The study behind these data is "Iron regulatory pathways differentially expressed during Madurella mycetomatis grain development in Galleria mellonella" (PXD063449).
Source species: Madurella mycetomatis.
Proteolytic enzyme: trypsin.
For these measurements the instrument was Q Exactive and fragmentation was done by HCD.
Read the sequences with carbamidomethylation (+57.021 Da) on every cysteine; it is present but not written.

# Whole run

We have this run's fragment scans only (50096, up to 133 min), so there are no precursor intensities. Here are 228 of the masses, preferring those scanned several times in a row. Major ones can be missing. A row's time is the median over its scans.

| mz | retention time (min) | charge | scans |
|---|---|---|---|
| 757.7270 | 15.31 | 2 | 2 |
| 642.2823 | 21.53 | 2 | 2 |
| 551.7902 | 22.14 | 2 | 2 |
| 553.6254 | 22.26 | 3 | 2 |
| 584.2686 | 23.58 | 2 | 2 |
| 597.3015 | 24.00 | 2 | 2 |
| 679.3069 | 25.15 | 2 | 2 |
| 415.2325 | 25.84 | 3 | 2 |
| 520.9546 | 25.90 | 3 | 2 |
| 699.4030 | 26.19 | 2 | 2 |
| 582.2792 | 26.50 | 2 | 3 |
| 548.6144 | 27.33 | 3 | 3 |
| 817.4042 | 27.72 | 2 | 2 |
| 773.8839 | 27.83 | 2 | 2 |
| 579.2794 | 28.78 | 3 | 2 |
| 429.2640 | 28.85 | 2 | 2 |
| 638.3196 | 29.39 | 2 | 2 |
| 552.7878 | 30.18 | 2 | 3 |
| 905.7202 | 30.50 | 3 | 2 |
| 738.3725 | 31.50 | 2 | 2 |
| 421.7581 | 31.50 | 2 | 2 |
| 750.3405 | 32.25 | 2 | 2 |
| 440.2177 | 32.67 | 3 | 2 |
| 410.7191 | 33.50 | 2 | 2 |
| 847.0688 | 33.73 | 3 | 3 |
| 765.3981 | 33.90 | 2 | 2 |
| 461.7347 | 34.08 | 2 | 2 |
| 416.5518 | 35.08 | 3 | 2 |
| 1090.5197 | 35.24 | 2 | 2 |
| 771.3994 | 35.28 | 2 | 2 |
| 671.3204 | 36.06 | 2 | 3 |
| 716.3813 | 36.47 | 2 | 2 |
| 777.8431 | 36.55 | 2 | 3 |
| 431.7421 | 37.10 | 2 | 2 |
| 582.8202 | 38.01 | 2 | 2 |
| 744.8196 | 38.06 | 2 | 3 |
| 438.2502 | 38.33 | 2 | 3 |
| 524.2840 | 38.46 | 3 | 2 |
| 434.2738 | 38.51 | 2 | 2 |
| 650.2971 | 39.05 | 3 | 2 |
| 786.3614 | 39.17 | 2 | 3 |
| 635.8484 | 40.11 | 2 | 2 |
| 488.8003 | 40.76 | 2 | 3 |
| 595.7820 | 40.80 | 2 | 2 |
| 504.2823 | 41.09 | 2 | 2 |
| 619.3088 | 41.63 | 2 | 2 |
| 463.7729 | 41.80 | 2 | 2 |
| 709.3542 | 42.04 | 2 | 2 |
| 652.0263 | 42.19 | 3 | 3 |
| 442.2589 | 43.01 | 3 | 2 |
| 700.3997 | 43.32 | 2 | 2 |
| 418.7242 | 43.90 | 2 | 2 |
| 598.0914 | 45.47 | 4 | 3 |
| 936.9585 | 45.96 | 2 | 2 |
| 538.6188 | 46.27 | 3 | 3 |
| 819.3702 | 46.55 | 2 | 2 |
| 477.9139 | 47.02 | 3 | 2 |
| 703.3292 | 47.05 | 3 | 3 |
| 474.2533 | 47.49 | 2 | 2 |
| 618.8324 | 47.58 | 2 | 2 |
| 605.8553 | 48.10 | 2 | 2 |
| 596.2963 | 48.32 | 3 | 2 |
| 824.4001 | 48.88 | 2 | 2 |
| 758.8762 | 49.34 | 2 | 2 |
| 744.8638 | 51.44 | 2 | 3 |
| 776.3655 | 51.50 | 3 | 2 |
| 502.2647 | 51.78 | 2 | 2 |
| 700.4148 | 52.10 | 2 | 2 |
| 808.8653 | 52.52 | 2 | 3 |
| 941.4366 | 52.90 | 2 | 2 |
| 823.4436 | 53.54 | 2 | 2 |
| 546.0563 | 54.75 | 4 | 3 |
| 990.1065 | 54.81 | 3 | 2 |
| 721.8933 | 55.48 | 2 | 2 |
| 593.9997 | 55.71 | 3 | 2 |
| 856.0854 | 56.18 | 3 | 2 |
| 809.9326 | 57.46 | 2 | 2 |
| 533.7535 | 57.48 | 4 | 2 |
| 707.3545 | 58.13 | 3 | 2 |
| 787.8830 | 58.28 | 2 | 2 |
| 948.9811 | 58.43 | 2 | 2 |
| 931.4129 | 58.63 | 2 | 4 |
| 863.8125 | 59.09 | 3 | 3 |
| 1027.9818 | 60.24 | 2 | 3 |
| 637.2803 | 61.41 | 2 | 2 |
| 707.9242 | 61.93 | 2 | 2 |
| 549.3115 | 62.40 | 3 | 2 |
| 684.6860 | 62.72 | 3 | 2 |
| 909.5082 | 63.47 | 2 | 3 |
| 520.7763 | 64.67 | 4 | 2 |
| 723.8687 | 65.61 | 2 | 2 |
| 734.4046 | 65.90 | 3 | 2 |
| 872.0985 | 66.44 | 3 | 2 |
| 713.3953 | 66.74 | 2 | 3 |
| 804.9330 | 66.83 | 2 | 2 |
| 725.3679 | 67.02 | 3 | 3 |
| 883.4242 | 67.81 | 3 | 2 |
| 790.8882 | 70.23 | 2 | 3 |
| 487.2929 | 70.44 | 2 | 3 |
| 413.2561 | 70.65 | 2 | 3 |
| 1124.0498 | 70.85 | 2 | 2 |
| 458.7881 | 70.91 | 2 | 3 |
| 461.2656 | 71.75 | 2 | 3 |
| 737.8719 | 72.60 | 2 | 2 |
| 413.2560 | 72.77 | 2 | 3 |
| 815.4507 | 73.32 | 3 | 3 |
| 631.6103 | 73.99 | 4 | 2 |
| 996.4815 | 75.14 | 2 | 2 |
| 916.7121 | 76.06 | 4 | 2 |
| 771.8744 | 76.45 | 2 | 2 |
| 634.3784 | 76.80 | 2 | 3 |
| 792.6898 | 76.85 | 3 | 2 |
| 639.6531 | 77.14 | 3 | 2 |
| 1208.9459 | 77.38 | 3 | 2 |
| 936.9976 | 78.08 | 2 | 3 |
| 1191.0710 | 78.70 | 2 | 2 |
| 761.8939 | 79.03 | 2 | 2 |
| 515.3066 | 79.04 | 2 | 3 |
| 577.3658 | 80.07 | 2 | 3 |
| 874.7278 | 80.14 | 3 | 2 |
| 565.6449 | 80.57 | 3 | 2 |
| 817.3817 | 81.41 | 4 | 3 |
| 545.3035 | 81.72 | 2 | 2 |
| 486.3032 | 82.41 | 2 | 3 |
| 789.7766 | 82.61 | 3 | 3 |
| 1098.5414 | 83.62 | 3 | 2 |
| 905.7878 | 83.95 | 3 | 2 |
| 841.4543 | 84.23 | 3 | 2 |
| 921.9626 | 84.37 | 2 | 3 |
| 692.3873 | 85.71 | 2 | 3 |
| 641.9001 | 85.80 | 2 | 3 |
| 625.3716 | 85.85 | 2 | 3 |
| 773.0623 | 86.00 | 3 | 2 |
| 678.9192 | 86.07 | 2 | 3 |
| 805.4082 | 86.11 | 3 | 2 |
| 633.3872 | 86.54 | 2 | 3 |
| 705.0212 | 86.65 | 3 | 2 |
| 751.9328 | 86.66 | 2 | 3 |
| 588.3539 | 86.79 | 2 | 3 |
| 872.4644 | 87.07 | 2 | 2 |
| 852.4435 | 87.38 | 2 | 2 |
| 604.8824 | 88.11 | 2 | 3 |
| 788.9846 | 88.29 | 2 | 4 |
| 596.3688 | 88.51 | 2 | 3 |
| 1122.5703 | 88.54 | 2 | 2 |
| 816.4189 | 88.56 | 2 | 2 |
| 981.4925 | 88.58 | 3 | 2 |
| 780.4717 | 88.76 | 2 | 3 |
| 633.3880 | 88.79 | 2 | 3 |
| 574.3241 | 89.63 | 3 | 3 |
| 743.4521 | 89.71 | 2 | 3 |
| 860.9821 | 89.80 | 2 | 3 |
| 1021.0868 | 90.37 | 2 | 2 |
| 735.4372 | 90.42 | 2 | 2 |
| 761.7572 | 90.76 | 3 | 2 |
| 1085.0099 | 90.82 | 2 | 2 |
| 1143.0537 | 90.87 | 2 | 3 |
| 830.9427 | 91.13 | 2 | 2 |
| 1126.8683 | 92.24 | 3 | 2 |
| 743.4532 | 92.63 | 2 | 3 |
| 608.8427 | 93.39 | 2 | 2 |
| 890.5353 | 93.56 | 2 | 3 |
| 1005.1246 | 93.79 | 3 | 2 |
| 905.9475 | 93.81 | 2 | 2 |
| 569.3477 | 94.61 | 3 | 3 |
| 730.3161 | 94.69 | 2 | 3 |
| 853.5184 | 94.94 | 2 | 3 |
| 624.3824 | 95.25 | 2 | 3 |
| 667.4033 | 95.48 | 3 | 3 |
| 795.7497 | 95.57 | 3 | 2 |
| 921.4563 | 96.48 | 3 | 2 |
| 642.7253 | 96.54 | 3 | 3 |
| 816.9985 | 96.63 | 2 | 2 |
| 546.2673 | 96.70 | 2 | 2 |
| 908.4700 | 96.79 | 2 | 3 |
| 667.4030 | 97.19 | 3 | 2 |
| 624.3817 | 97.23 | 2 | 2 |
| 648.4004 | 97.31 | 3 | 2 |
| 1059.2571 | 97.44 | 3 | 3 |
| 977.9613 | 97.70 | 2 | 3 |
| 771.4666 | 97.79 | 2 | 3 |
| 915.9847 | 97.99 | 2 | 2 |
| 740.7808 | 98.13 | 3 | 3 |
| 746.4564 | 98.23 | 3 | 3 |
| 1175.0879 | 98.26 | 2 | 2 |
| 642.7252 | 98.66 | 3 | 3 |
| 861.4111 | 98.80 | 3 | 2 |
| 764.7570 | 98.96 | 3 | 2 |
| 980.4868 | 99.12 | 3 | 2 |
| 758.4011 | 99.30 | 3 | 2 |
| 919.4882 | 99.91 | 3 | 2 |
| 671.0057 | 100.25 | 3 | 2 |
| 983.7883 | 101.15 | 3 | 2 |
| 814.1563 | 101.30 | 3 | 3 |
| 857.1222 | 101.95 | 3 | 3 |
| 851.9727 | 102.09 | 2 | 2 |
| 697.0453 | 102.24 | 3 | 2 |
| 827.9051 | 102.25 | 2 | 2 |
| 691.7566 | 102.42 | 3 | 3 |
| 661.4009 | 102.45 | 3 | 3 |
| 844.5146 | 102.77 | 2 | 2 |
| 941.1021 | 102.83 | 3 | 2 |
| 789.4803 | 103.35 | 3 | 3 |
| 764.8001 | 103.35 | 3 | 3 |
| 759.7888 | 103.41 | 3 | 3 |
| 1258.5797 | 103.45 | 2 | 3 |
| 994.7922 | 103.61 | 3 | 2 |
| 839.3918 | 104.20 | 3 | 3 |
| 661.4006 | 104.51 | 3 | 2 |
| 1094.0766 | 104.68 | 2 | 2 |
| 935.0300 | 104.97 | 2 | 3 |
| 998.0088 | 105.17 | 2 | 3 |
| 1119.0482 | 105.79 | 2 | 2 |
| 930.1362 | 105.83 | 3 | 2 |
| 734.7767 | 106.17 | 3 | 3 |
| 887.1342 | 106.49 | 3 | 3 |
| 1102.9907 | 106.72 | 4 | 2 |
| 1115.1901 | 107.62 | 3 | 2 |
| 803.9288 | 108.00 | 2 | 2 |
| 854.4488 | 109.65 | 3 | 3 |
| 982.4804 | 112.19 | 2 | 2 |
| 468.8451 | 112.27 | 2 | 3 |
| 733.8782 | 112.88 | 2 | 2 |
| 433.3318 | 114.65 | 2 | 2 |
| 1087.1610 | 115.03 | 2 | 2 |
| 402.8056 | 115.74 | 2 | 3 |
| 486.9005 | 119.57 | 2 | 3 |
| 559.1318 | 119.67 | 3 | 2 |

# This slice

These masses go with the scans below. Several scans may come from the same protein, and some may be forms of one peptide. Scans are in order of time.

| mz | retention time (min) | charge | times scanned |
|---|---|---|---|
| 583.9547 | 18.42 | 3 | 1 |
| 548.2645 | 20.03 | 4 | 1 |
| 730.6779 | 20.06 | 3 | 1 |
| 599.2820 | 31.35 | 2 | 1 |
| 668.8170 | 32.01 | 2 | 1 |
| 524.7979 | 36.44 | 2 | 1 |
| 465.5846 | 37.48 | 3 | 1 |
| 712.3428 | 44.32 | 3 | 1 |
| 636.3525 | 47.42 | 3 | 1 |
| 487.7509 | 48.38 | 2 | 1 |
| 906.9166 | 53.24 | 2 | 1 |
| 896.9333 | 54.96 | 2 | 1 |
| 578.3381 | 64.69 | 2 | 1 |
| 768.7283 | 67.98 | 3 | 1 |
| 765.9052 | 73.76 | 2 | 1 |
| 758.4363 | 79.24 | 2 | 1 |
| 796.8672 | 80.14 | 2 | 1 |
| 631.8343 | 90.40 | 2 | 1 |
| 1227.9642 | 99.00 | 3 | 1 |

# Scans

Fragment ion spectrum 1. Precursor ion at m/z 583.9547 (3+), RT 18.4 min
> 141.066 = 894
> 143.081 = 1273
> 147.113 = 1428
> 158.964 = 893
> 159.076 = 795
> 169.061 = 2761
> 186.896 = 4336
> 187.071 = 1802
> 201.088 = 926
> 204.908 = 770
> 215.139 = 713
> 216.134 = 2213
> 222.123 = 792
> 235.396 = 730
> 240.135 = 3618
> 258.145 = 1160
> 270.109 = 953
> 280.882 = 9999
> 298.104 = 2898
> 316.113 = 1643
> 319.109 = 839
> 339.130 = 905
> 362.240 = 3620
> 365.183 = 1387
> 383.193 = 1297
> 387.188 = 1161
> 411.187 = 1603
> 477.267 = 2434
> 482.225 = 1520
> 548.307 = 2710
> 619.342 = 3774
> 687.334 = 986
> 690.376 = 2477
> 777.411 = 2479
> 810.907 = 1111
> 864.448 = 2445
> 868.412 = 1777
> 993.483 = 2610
Candidate: EGELAEKESSAAADSKK
Probability correct: 99%
Ions assigned:
- 147.113: y1
- 362.240: y3
- 477.267: y4
- 548.307: y5
- 619.342: y6
- 690.376: y7
- 777.411: y8
- 864.448: y9
- 993.483: y10
- 810.907: y16++
- 187.071: b2
- 316.113: b3
- 169.061: b2-H2O
- 298.104: b3-H2O
- 411.187: b4-H2O
- 482.225: b5-H2O
- 868.412: b8-H2O
- 159.076: a2
- 143.081: internal AA
- 201.088: internal AE
- 216.134: internal SK
- 240.135: internal EK-H2O
- 258.145: internal EK
- 387.188: internal EKE

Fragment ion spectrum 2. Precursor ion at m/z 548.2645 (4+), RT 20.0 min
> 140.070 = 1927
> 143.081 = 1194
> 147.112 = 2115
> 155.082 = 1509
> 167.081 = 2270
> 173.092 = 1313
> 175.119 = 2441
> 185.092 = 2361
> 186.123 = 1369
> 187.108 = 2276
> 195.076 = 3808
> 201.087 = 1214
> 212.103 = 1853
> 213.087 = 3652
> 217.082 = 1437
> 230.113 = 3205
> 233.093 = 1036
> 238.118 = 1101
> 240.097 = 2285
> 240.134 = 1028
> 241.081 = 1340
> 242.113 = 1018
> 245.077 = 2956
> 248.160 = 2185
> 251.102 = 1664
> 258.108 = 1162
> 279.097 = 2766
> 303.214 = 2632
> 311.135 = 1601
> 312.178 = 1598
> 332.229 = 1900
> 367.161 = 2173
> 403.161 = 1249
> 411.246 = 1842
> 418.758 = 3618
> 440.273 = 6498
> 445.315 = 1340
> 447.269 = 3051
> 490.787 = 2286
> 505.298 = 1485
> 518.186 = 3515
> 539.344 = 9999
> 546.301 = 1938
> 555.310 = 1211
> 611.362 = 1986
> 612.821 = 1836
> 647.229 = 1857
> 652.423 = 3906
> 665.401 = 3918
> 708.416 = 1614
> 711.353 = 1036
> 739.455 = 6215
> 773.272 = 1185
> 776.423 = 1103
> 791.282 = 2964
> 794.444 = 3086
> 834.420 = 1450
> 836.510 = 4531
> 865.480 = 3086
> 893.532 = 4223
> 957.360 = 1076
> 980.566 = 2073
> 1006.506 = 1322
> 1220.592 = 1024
Candidate: AATQPPGDTMDVDEEKKETK
Probability correct: 90%
Ions assigned:
- 147.112: y1
- 248.160: y2
- 505.298: y4
- 1006.506: y8
- 1220.592: y10
- 143.081: b2
Probable co-eluting peptide: QEYDESGPSIVHRK/3 at m/z 548.94, with b2 258.108, y2 303.214, y3 440.273, y4 539.344, y5 652.423, y6 739.455, y7 836.510, y8 893.532, y9 980.566

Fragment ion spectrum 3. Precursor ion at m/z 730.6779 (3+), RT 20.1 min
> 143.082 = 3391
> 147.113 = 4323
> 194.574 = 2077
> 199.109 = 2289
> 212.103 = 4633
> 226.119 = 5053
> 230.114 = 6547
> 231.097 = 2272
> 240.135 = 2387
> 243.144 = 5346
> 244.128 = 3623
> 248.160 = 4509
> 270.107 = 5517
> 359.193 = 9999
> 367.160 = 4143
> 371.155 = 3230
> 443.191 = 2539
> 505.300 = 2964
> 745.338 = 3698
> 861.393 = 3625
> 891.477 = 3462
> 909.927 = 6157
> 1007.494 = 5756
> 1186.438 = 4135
Same neutral mass as scan 2, in a different charge state and at about the same time. The peaks in common include scan 2's b2, y1, y2 and y4.
Candidate: AATQPPGDTMDVDEEKKETK
Probability correct: 90%
Ions assigned:
- 147.113: y1
- 248.160: y2
- 505.300: y4
- 891.477: y7
- 861.393: y15++
- 909.927: y16++
- 143.082: b2
- 244.128: b3
- 359.193: y3-H2O
- 226.119: b3-H2O
- 212.103: internal TQ-H2O
- 230.114: internal TQ
- 231.097: internal ET
- 270.107: internal PGD
- 367.160: internal PPGD
- 371.155: internal PGDT

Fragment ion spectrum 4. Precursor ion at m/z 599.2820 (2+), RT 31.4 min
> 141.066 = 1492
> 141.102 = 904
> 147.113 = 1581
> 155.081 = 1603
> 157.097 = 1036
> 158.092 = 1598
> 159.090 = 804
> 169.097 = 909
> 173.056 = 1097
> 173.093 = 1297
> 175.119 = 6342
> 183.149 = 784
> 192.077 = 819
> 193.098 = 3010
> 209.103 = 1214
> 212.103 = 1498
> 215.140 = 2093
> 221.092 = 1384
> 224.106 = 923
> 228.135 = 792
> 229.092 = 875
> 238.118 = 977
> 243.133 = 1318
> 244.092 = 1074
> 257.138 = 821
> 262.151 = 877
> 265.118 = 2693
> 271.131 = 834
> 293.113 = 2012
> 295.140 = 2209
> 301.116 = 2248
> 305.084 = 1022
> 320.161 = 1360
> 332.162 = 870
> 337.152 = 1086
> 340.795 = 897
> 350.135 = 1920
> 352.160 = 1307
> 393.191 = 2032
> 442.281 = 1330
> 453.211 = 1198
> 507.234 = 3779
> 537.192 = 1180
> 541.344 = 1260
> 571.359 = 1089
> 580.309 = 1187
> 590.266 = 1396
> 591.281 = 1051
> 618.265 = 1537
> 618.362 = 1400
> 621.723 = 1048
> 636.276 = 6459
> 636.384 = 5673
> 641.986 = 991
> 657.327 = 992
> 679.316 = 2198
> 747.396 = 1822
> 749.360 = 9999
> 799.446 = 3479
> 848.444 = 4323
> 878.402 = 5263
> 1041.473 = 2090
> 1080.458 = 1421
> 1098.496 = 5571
Candidate: VGYEIENMSR
Probability correct: 99%
Ions assigned:
- 175.119: y1
- 262.151: y2
- 393.191: y3
- 507.234: y4
- 636.276: y5
- 749.360: y6
- 878.402: y7
- 1041.473: y8
- 1098.496: y9
- 157.097: b2
- 320.161: b3
- 158.092: y1-NH3
- 618.265: y5-H2O
- 193.098: internal GY-CO
- 215.140: internal EI-CO
- 221.092: internal GY
- 243.133: internal EI
- 244.092: internal EN
- 265.118: internal YE-CO
- 293.113: internal YE
- 350.135: internal GYE

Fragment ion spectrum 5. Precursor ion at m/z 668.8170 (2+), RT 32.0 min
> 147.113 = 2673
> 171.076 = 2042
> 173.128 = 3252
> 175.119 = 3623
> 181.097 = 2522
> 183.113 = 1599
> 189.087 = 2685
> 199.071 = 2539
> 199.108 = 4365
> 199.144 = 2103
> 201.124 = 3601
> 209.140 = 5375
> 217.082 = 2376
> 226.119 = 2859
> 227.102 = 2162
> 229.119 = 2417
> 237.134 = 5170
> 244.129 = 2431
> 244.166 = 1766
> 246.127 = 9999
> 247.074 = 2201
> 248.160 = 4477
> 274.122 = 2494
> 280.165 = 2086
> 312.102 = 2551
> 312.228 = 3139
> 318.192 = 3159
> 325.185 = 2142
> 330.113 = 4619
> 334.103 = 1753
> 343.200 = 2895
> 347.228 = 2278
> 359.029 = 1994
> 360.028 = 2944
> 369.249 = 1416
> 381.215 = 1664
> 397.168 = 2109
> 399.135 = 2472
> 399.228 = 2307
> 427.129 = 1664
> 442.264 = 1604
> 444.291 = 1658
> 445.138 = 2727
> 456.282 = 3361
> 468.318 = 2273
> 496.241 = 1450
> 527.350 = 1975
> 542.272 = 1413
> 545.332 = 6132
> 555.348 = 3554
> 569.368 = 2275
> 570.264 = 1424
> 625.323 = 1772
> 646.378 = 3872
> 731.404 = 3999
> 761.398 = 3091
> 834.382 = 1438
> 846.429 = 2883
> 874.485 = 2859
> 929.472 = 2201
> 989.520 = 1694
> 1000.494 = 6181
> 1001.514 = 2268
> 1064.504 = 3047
Candidate: ESMDIDTPTVTK
Probability correct: 99%
Ions assigned:
- 147.113: y1
- 248.160: y2
- 347.228: y3
- 545.332: y5
- 646.378: y6
- 761.398: y7
- 874.485: y8
- 989.520: y9
- 217.082: b2
- 199.071: b2-H2O
- 330.113: b3-H2O
- 445.138: b4-H2O
- 189.087: a2

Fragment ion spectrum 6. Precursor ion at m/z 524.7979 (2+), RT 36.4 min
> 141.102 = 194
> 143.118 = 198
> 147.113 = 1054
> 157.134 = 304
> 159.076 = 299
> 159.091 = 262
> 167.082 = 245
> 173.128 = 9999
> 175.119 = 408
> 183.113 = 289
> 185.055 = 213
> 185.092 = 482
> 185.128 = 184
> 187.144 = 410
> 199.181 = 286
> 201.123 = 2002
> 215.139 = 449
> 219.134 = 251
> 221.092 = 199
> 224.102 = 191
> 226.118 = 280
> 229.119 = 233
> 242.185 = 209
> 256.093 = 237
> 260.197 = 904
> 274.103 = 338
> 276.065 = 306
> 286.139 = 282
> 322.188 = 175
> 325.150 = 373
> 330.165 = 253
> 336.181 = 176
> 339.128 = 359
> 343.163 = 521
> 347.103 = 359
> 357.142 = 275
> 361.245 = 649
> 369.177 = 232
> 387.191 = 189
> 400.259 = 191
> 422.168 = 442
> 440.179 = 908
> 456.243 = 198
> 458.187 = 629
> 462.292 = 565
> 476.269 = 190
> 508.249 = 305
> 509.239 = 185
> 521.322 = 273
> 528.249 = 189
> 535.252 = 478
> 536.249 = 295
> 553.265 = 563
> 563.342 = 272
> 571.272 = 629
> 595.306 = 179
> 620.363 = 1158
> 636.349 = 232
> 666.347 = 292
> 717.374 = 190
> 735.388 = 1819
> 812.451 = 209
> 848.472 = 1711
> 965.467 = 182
Candidate: SILDGTTTIK
Probability correct: 99%
Ions assigned:
- 147.113: y1
- 260.197: y2
- 361.245: y3
- 462.292: y4
- 563.342: y5
- 620.363: y6
- 735.388: y7
- 848.472: y8
- 201.123: b2
- 242.185: y2-H2O
- 717.374: y7-H2O
- 183.113: b2-H2O
- 173.128: a2
- 159.076: internal GT
- 187.144: internal TI-CO
- 215.139: internal TI
- 229.119: internal LD
- 256.093: internal DGT-H2O
- 274.103: internal DGT
- 286.139: internal LDG
- 387.191: internal LDGT

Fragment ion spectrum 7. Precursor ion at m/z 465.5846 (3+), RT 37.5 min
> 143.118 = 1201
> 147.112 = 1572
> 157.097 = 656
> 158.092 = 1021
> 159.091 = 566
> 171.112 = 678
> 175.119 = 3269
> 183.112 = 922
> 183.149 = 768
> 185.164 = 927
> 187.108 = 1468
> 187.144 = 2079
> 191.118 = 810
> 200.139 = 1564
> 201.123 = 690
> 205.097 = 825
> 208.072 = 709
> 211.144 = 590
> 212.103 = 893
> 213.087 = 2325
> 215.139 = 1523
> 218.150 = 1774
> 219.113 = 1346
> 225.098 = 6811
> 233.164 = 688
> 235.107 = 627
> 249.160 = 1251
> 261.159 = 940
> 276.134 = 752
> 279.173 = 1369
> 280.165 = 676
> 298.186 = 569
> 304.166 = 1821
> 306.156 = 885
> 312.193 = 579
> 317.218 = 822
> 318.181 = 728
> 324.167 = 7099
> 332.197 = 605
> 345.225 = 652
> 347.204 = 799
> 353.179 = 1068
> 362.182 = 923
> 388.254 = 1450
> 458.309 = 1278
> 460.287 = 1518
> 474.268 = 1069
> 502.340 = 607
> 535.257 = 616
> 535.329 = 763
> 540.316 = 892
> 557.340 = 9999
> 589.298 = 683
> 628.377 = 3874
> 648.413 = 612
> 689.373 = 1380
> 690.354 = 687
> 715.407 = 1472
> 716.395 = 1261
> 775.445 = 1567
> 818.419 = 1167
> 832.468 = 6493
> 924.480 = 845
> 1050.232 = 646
Candidate: SHVPNPDLFAVAK
Probability correct: 99%
Ions assigned:
- 147.112: y1
- 218.150: y2
- 317.218: y3
- 388.254: y4
- 535.329: y5
- 648.413: y6
- 225.098: b2
- 324.167: b3
- 535.257: b5
- 589.298: b11++
- 200.139: y2-H2O
- 201.123: y2-NH3
- 306.156: b3-H2O
- 318.181: internal FAV
- 332.197: internal LFA

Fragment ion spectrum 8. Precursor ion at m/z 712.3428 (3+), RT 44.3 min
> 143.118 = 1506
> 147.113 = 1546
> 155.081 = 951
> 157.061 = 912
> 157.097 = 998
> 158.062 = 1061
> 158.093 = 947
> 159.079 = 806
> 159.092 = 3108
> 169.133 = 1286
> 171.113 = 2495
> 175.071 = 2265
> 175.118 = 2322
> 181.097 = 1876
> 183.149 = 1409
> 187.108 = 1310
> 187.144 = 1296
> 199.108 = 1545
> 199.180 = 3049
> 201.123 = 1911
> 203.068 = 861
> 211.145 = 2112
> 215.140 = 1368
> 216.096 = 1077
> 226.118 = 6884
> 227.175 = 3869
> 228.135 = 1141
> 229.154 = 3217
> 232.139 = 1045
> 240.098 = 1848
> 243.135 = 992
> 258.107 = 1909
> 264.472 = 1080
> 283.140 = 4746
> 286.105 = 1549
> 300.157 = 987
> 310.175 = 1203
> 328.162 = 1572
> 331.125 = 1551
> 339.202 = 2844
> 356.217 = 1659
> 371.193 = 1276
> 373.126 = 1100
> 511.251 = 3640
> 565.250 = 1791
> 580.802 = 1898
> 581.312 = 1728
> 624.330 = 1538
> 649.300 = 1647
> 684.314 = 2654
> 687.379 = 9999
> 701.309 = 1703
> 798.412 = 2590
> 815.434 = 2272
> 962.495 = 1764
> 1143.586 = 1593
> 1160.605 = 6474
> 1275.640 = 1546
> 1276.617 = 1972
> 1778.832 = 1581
Candidate: DSTDNTILDPTFQPTKEGR
Probability correct: 90%
Ions assigned:
- 175.118: y1
- 232.139: y2
- 181.097: y3++
- 687.379: y6
- 815.434: y7
- 962.495: y8
- 1160.605: y10
- 580.802: y10++
- 1275.640: y11
- 203.068: b2
- 158.093: y1-NH3
- 798.412: y7-NH3
- 1143.586: y10-NH3
- 286.105: b3-H2O
- 175.071: a2
- 331.125: internal TDN

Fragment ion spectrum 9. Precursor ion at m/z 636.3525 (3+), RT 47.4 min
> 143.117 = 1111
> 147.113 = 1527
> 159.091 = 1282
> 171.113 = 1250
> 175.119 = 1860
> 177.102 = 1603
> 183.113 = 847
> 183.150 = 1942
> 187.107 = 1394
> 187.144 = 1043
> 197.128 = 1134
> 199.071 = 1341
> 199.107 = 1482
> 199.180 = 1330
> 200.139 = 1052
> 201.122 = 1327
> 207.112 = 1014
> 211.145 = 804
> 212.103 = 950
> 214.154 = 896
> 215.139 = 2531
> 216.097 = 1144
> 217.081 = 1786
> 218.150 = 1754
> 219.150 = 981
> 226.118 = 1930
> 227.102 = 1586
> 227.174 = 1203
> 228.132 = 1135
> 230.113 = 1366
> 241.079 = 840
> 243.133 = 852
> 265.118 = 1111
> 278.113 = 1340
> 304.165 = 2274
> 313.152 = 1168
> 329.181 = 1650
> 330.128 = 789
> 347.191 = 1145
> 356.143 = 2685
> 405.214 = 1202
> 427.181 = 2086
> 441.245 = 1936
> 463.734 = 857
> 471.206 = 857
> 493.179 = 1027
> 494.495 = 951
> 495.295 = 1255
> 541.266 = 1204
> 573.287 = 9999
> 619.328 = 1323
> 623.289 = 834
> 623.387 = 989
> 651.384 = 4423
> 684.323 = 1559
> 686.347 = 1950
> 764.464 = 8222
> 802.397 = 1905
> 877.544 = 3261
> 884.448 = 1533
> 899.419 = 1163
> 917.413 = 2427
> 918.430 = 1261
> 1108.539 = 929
Candidate: KPTGGPLLLLDTQPEEAK
Probability correct: 99%
Ions assigned:
- 147.113: y1
- 218.150: y2
- 347.191: y3
- 573.287: y5
- 802.397: y7
- 917.413: y8
- 441.245: b5
- 651.384: b7
- 764.464: b8
- 877.544: b9
- 200.139: y2-H2O
- 201.122: y2-NH3
- 329.181: y3-H2O
- 684.323: y6-NH3
- 899.419: y8-H2O
- 623.387: a7
- 212.103: internal GGP
- 216.097: internal TGG
- 313.152: internal PTGG
- 330.128: internal EEA
- 356.143: internal PEE
- 427.181: internal PEEA

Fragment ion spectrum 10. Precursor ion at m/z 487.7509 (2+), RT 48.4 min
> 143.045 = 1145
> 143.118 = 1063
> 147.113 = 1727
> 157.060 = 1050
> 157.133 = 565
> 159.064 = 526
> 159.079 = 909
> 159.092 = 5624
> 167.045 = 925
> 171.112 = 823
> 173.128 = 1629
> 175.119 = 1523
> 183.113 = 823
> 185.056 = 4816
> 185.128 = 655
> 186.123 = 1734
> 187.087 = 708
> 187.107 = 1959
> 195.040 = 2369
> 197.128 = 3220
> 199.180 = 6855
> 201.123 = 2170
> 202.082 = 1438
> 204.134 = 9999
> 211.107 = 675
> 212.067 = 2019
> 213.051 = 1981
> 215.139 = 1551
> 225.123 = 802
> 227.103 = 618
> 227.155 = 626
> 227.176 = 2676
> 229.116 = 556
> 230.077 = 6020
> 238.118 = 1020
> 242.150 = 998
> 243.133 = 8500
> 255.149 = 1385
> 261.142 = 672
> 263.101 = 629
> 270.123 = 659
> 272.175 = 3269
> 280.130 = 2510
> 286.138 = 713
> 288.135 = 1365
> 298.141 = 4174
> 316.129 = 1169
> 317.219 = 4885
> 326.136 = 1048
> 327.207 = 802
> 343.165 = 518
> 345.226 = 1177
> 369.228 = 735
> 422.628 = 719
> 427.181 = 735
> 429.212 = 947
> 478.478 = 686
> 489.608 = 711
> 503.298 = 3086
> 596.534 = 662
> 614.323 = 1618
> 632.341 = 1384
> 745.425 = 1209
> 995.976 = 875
Candidate: DNLEWLGK
Probability correct: 99%
Ions assigned:
- 147.113: y1
- 204.134: y2
- 317.219: y3
- 503.298: y4
- 632.341: y5
- 745.425: y6
- 230.077: b2
- 343.165: b3
- 186.123: y2-H2O
- 187.107: y2-NH3
- 212.067: b2-H2O
- 213.051: b2-NH3
- 326.136: b3-NH3
- 202.082: a2
- 429.212: internal LEW
- 159.092: imm. W

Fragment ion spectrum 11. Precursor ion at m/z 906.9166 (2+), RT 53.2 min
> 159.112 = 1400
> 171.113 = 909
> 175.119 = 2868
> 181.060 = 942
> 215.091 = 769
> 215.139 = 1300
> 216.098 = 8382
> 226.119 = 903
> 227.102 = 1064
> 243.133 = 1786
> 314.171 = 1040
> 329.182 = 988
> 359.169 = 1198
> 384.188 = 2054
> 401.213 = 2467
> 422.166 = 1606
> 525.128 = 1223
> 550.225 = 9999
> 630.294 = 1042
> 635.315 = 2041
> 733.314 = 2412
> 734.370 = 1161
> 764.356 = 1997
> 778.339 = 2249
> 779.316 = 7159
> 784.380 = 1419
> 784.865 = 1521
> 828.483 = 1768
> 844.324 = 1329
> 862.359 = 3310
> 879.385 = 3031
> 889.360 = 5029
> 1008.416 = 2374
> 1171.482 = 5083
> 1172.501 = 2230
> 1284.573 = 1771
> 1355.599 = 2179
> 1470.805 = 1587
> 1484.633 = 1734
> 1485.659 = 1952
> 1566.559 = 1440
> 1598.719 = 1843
Candidate: SQIEALYEDESFPER
Probability correct: 99%
Ions assigned:
- 175.119: y1
- 401.213: y3
- 635.315: y5
- 764.356: y6
- 879.385: y7
- 1008.416: y8
- 1171.482: y9
- 1284.573: y10
- 1355.599: y11
- 1484.633: y12
- 216.098: b2
- 329.182: b3
- 384.188: y3-NH3
- 862.359: y7-NH3
- 215.139: internal IE-CO
- 227.102: internal PE
- 243.133: internal IE
- 314.171: internal IEA

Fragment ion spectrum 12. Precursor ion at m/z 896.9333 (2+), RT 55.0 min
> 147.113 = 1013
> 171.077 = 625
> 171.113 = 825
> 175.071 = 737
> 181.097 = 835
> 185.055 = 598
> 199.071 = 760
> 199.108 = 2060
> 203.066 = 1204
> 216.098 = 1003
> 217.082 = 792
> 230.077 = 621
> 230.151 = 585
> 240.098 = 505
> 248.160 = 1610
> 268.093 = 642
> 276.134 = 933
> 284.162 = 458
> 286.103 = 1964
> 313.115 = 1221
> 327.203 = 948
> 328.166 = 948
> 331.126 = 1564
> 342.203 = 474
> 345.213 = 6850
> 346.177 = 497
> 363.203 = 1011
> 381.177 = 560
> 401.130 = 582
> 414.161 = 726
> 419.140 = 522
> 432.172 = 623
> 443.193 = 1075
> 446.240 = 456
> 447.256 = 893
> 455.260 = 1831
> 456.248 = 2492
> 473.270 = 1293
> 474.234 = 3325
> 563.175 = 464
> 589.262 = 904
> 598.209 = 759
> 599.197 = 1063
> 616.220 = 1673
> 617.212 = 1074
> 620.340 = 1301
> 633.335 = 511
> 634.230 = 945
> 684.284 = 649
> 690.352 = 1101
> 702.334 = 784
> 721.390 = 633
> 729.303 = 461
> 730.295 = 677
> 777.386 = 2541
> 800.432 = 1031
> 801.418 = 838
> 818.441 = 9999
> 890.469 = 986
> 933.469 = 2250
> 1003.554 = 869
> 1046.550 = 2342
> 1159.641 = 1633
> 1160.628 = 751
Relative to scan 8, the neutral mass is about 342.15 Da lighter. Recurring here: that scan's b2. Shifted by that mass: that scan's y7 to 473.270 (y4 here), y8 to 620.340 (y5 here), y10 to 818.441 (y7 here), y11 to 933.469 (y8 here).
Candidate: DSTDNTILDPTFQPTK
Probability correct: 99%
Ions assigned:
- 147.113: y1
- 248.160: y2
- 345.213: y3
- 473.270: y4
- 620.340: y5
- 721.390: y6
- 818.441: y7
- 933.469: y8
- 1046.550: y9
- 1159.641: y10
- 203.066: b2
- 419.140: b4
- 634.230: b6
- 230.151: y2-H2O
- 327.203: y3-H2O
- 455.260: y4-H2O
- 456.248: y4-NH3
- 800.432: y7-H2O
- 801.418: y7-NH3
- 185.055: b2-H2O
- 286.103: b3-H2O
- 401.130: b4-H2O
- 616.220: b6-H2O
- 729.303: b7-H2O
- 730.295: b7-NH3
- 175.071: a2
- 171.113: internal PT-CO
- 181.097: internal PT-H2O
- 199.071: internal TD-H2O
- 199.108: internal PT
- 216.098: internal NT
- 217.082: internal TD
- 230.077: internal DN
- 276.134: internal FQ
- 313.115: internal TDN-H2O
- 328.166: internal PTF-H2O
- 331.126: internal TDN
- 342.203: internal ILD
- 346.177: internal PTF
- 432.172: internal TDNT
- 474.234: internal PTFQ

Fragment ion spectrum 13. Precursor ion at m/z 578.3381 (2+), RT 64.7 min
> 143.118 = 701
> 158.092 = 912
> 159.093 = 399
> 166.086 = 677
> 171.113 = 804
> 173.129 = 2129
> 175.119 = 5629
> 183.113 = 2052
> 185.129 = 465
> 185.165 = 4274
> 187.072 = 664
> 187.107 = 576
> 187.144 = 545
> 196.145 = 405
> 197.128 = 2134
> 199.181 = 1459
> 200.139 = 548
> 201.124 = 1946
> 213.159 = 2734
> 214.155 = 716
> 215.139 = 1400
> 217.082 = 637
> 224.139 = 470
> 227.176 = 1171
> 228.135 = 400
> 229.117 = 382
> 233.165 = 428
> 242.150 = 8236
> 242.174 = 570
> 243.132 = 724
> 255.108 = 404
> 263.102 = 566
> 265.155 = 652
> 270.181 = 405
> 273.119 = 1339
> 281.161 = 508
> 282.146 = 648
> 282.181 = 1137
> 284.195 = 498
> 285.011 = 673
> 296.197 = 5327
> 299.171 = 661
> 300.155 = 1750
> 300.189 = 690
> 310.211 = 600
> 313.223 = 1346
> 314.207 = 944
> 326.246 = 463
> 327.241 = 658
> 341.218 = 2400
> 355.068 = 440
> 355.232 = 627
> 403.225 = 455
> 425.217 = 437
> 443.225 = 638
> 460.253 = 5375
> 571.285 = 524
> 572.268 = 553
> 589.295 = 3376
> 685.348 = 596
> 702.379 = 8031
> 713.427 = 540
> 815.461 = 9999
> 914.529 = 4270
Candidate: GALVILEGLDR
Probability correct: 99%
Ions assigned:
- 175.119: y1
- 403.225: y3
- 460.253: y4
- 589.295: y5
- 702.379: y6
- 815.461: y7
- 914.529: y8
- 242.150: b3
- 341.218: b4
- 158.092: y1-NH3
- 273.119: y2-NH3
- 443.225: y4-NH3
- 571.285: y5-H2O
- 572.268: y5-NH3
- 685.348: y6-NH3
- 224.139: b3-H2O
- 214.155: a3
- 313.223: a4
- 143.118: internal GL-CO
- 171.113: internal GL
- 185.129: internal AL
- 185.165: internal LV-CO
- 187.072: internal EG
- 199.181: internal IL-CO
- 201.124: internal LD-CO
- 213.159: internal LV
- 215.139: internal LE-CO
- 227.176: internal IL
- 229.117: internal LD
- 243.132: internal LE
- 282.146: internal LEG-H2O
- 284.195: internal ALV
- 300.155: internal LEG
- 326.246: internal LVI

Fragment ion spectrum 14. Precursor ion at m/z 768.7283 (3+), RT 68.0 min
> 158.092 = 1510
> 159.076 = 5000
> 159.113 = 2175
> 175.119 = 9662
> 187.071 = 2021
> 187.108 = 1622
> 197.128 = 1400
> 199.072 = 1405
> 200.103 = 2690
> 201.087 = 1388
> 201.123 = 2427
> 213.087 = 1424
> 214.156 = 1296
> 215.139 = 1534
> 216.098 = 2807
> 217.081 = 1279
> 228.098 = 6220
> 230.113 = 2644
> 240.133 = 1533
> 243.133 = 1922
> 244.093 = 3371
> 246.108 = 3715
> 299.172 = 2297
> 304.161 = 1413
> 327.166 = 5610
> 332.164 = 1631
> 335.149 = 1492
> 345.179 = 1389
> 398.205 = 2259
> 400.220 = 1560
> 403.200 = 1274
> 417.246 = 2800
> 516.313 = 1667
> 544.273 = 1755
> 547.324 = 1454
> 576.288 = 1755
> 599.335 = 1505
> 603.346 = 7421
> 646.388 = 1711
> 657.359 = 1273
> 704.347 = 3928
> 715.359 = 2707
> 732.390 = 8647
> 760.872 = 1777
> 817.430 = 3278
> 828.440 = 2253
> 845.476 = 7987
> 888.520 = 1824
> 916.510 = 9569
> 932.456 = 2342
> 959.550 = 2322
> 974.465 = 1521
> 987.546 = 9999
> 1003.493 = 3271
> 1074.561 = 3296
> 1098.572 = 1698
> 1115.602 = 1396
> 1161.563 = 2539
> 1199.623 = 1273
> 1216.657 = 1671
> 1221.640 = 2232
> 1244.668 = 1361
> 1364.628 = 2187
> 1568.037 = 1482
Candidate: SASVAQITDTNTQAALESVIER
Probability correct: 99%
Ions assigned:
- 175.119: y1
- 304.161: y2
- 417.246: y3
- 516.313: y4
- 603.346: y5
- 732.390: y6
- 845.476: y7
- 916.510: y8
- 987.546: y9
- 1115.602: y10
- 1216.657: y11
- 159.076: b2
- 246.108: b3
- 345.179: b4
- 544.273: b6
- 657.359: b7
- 158.092: y1-NH3
- 400.220: y3-NH3
- 715.359: y6-NH3
- 828.440: y7-NH3
- 1098.572: y10-NH3
- 1199.623: y11-NH3
- 228.098: b3-H2O
- 327.166: b4-H2O
- 398.205: b5-H2O
- 159.113: internal SV-CO
- 187.108: internal SV
- 197.128: internal IT-H2O
- 199.072: internal TD-H2O
- 200.103: internal AQ
- 215.139: internal IT
- 216.098: internal TN
- 217.081: internal TD
- 230.113: internal TQ
- 243.133: internal LE
- 299.172: internal VAQ

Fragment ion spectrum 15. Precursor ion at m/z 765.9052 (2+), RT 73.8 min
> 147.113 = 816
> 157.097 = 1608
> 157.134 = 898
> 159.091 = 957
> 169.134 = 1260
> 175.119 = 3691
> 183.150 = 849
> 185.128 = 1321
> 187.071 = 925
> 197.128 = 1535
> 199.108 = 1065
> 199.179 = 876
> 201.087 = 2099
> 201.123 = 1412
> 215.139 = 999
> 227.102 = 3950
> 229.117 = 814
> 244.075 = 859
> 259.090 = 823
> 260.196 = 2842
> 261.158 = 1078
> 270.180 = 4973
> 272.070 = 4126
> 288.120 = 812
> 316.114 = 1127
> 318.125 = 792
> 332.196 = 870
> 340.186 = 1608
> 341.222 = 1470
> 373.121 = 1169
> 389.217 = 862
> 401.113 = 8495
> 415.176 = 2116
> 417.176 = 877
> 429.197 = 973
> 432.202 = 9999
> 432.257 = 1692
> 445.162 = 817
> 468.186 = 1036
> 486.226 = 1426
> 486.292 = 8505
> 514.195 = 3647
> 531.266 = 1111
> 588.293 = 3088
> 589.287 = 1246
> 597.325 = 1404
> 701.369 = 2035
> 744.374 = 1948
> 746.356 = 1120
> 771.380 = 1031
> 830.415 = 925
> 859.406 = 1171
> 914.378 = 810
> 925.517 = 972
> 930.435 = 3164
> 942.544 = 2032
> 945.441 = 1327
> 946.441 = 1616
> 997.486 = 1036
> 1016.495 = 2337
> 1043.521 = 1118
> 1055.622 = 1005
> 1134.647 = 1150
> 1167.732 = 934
Candidate: GVLAFLADEEPELK
Probability correct: 99%
Ions assigned:
- 147.113: y1
- 260.196: y2
- 486.292: y4
- 744.374: y6
- 859.406: y7
- 930.435: y8
- 1043.521: y9
- 157.097: b2
- 270.180: b3
- 341.222: b4
- 597.325: y5-H2O
- 316.114: internal ADE
- 332.196: internal LAF
- 340.186: internal PEL
- 429.197: internal LADE

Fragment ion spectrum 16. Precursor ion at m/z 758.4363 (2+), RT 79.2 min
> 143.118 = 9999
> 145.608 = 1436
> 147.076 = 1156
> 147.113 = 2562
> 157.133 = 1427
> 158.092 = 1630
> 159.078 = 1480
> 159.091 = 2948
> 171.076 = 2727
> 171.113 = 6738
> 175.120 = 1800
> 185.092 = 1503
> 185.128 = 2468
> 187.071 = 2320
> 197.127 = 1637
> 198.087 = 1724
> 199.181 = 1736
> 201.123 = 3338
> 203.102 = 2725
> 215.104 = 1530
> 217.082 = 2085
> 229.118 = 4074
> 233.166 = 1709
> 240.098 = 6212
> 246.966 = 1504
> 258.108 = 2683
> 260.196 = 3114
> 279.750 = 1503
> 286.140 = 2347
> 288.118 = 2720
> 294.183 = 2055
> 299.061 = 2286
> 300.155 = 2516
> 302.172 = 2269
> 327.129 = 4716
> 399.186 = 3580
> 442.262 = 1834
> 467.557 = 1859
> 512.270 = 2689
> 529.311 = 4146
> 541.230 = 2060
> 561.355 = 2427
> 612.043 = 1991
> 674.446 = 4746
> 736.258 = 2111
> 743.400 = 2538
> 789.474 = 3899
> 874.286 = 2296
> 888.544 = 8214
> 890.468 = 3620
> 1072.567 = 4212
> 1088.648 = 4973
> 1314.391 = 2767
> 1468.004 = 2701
Candidate: AVEQSLVDLSTLLK
Probability correct: 99%
Ions assigned:
- 147.113: y1
- 260.196: y2
- 561.355: y5
- 674.446: y6
- 789.474: y7
- 888.544: y8
- 1088.648: y10
- 171.113: b2
- 300.155: b3
- 143.118: a2
- 302.172: internal LST

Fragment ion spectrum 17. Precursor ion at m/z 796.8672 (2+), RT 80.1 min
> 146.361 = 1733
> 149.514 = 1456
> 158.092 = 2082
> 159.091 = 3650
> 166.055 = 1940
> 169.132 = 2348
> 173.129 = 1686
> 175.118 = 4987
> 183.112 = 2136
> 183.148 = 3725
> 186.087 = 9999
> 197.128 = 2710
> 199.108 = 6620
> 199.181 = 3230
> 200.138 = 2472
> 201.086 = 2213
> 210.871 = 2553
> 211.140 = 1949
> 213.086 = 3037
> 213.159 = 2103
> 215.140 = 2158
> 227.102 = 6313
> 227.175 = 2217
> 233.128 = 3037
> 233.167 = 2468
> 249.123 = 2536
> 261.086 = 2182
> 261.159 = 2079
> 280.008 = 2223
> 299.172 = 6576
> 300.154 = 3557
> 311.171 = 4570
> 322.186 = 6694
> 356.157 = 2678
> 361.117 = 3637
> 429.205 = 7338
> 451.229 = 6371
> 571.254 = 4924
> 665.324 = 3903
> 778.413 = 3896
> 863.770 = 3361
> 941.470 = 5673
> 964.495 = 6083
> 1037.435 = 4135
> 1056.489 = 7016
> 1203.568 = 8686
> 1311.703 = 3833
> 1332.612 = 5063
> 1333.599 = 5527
Candidate: YPEFDYLVDEFR
Probability correct: 99%
Ions assigned:
- 175.118: y1
- 322.186: y2
- 451.229: y3
- 665.324: y5
- 778.413: y6
- 941.470: y7
- 1056.489: y8
- 1203.568: y9
- 1332.612: y10
- 158.092: y1-NH3
- 233.128: a2

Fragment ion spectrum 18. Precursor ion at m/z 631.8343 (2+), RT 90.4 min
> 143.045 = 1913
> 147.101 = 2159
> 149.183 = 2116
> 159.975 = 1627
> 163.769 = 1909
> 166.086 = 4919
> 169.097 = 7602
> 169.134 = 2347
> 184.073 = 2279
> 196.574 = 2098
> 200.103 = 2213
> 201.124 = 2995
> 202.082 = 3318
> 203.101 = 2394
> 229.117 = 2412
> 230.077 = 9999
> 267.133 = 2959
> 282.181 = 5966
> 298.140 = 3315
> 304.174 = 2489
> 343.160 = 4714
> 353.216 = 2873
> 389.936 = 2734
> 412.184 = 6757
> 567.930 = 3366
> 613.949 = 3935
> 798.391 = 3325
Candidate: NDISLPALATTF
Probability correct: 75%
Ions assigned:
- 166.086: y1
- 267.133: y2
- 230.077: b2
- 343.160: b3
- 412.184: b4-H2O
- 202.082: a2
- 282.181: internal LPA
- 353.216: internal PALA

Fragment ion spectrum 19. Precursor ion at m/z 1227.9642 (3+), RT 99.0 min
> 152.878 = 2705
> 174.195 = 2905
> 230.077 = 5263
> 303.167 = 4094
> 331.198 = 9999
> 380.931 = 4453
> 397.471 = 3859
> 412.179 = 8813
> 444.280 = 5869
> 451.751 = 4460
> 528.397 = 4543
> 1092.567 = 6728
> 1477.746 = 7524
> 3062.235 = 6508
Candidate: NDISLPALATTFGSGSLDGSALISPTTPFSQSTLPSK selected as M+3
Probability correct: 55%
Ions assigned:
- 331.198: y3
- 444.280: y4
- 1477.746: y14
- 230.077: b2
- 412.179: b4-H2O

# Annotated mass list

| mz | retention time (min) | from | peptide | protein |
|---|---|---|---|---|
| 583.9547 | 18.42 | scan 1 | EGELAEKESSAAADSKK | 26S proteasome regulatory subunit RPN2 (A0A175VSY7) |
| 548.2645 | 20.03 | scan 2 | AATQPPGDTMDVDEEKKETK | 26S proteasome regulatory subunit RPN2 (A0A175VSY7) |
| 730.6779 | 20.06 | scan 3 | AATQPPGDTMDVDEEKKETK | 26S proteasome regulatory subunit RPN2 (A0A175VSY7) |
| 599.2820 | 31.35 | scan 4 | VGYEIENMSR | 26S proteasome regulatory subunit RPN2 (A0A175VSY7) |
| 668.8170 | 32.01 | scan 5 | ESMDIDTPTVTK | 26S proteasome regulatory subunit RPN2 (A0A175VSY7) |
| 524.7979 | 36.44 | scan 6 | SILDGTTTIK | 26S proteasome regulatory subunit RPN2 (A0A175VSY7) |
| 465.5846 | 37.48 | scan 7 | SHVPNPDLFAVAK | 26S proteasome regulatory subunit RPN2 (A0A175VSY7) |
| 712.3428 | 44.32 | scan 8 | DSTDNTILDPTFQPTKEGR | 26S proteasome regulatory subunit RPN2 (A0A175VSY7) |
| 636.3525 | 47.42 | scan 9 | KPTGGPLLLLDTQPEEAK | 26S proteasome regulatory subunit RPN2 (A0A175VSY7) |
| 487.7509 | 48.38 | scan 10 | DNLEWLGK | 26S proteasome regulatory subunit RPN2 (A0A175VSY7) |
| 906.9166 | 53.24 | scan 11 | SQIEALYEDESFPER | 26S proteasome regulatory subunit RPN2 (A0A175VSY7) |
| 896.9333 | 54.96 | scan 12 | DSTDNTILDPTFQPTK | 26S proteasome regulatory subunit RPN2 (A0A175VSY7) |
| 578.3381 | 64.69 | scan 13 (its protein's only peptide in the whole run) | GALVILEGLDR | Thymidylate kinase (A0A175VWP9) (rests on one peptide) |
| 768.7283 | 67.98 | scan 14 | SASVAQITDTNTQAALESVIER | 26S proteasome regulatory subunit RPN2 (A0A175VSY7) |
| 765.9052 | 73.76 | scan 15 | GVLAFLADEEPELK | 26S proteasome regulatory subunit RPN2 (A0A175VSY7) |
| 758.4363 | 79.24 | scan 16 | AVEQSLVDLSTLLK | Something about silencing protein 10 (A0A175VQ24) |
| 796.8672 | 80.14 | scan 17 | YPEFDYLVDEFR | Something about silencing protein 10 (A0A175VQ24) |
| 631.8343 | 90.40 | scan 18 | NDISLPALATTF (uncertain) | 26S proteasome regulatory subunit RPN2 (A0A175VSY7), if the peptide is right |
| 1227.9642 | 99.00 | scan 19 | NDISLPALATTFGSGSLDGSALISPTTPFSQSTLPSK selected as M+3 (uncertain) | 26S proteasome regulatory subunit RPN2 (A0A175VSY7), if the peptide is right |

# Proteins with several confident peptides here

- Scans 1, 2, 3, 4, 5, 6, 7, 8, 9, 10, 11, 12, 14 and 15: 13 peptides of 26S proteasome regulatory subunit RPN2 (MMYC01_208463, A0A175VSY7). These scans cover residues 9-22, 45-59, 168-208, 294-306, 408-417, 471-478, 938-969, 978-994, 1001-1010 and 1031-1048 of its 1171 residues. Scans 18 and 19 may belong here too.
- Scans 16 and 17: 2 peptides of Something about silencing protein 10 (MMYC01_210208, A0A175VQ24). These scans cover residues 216-227 and 370-383 of its 626 residues.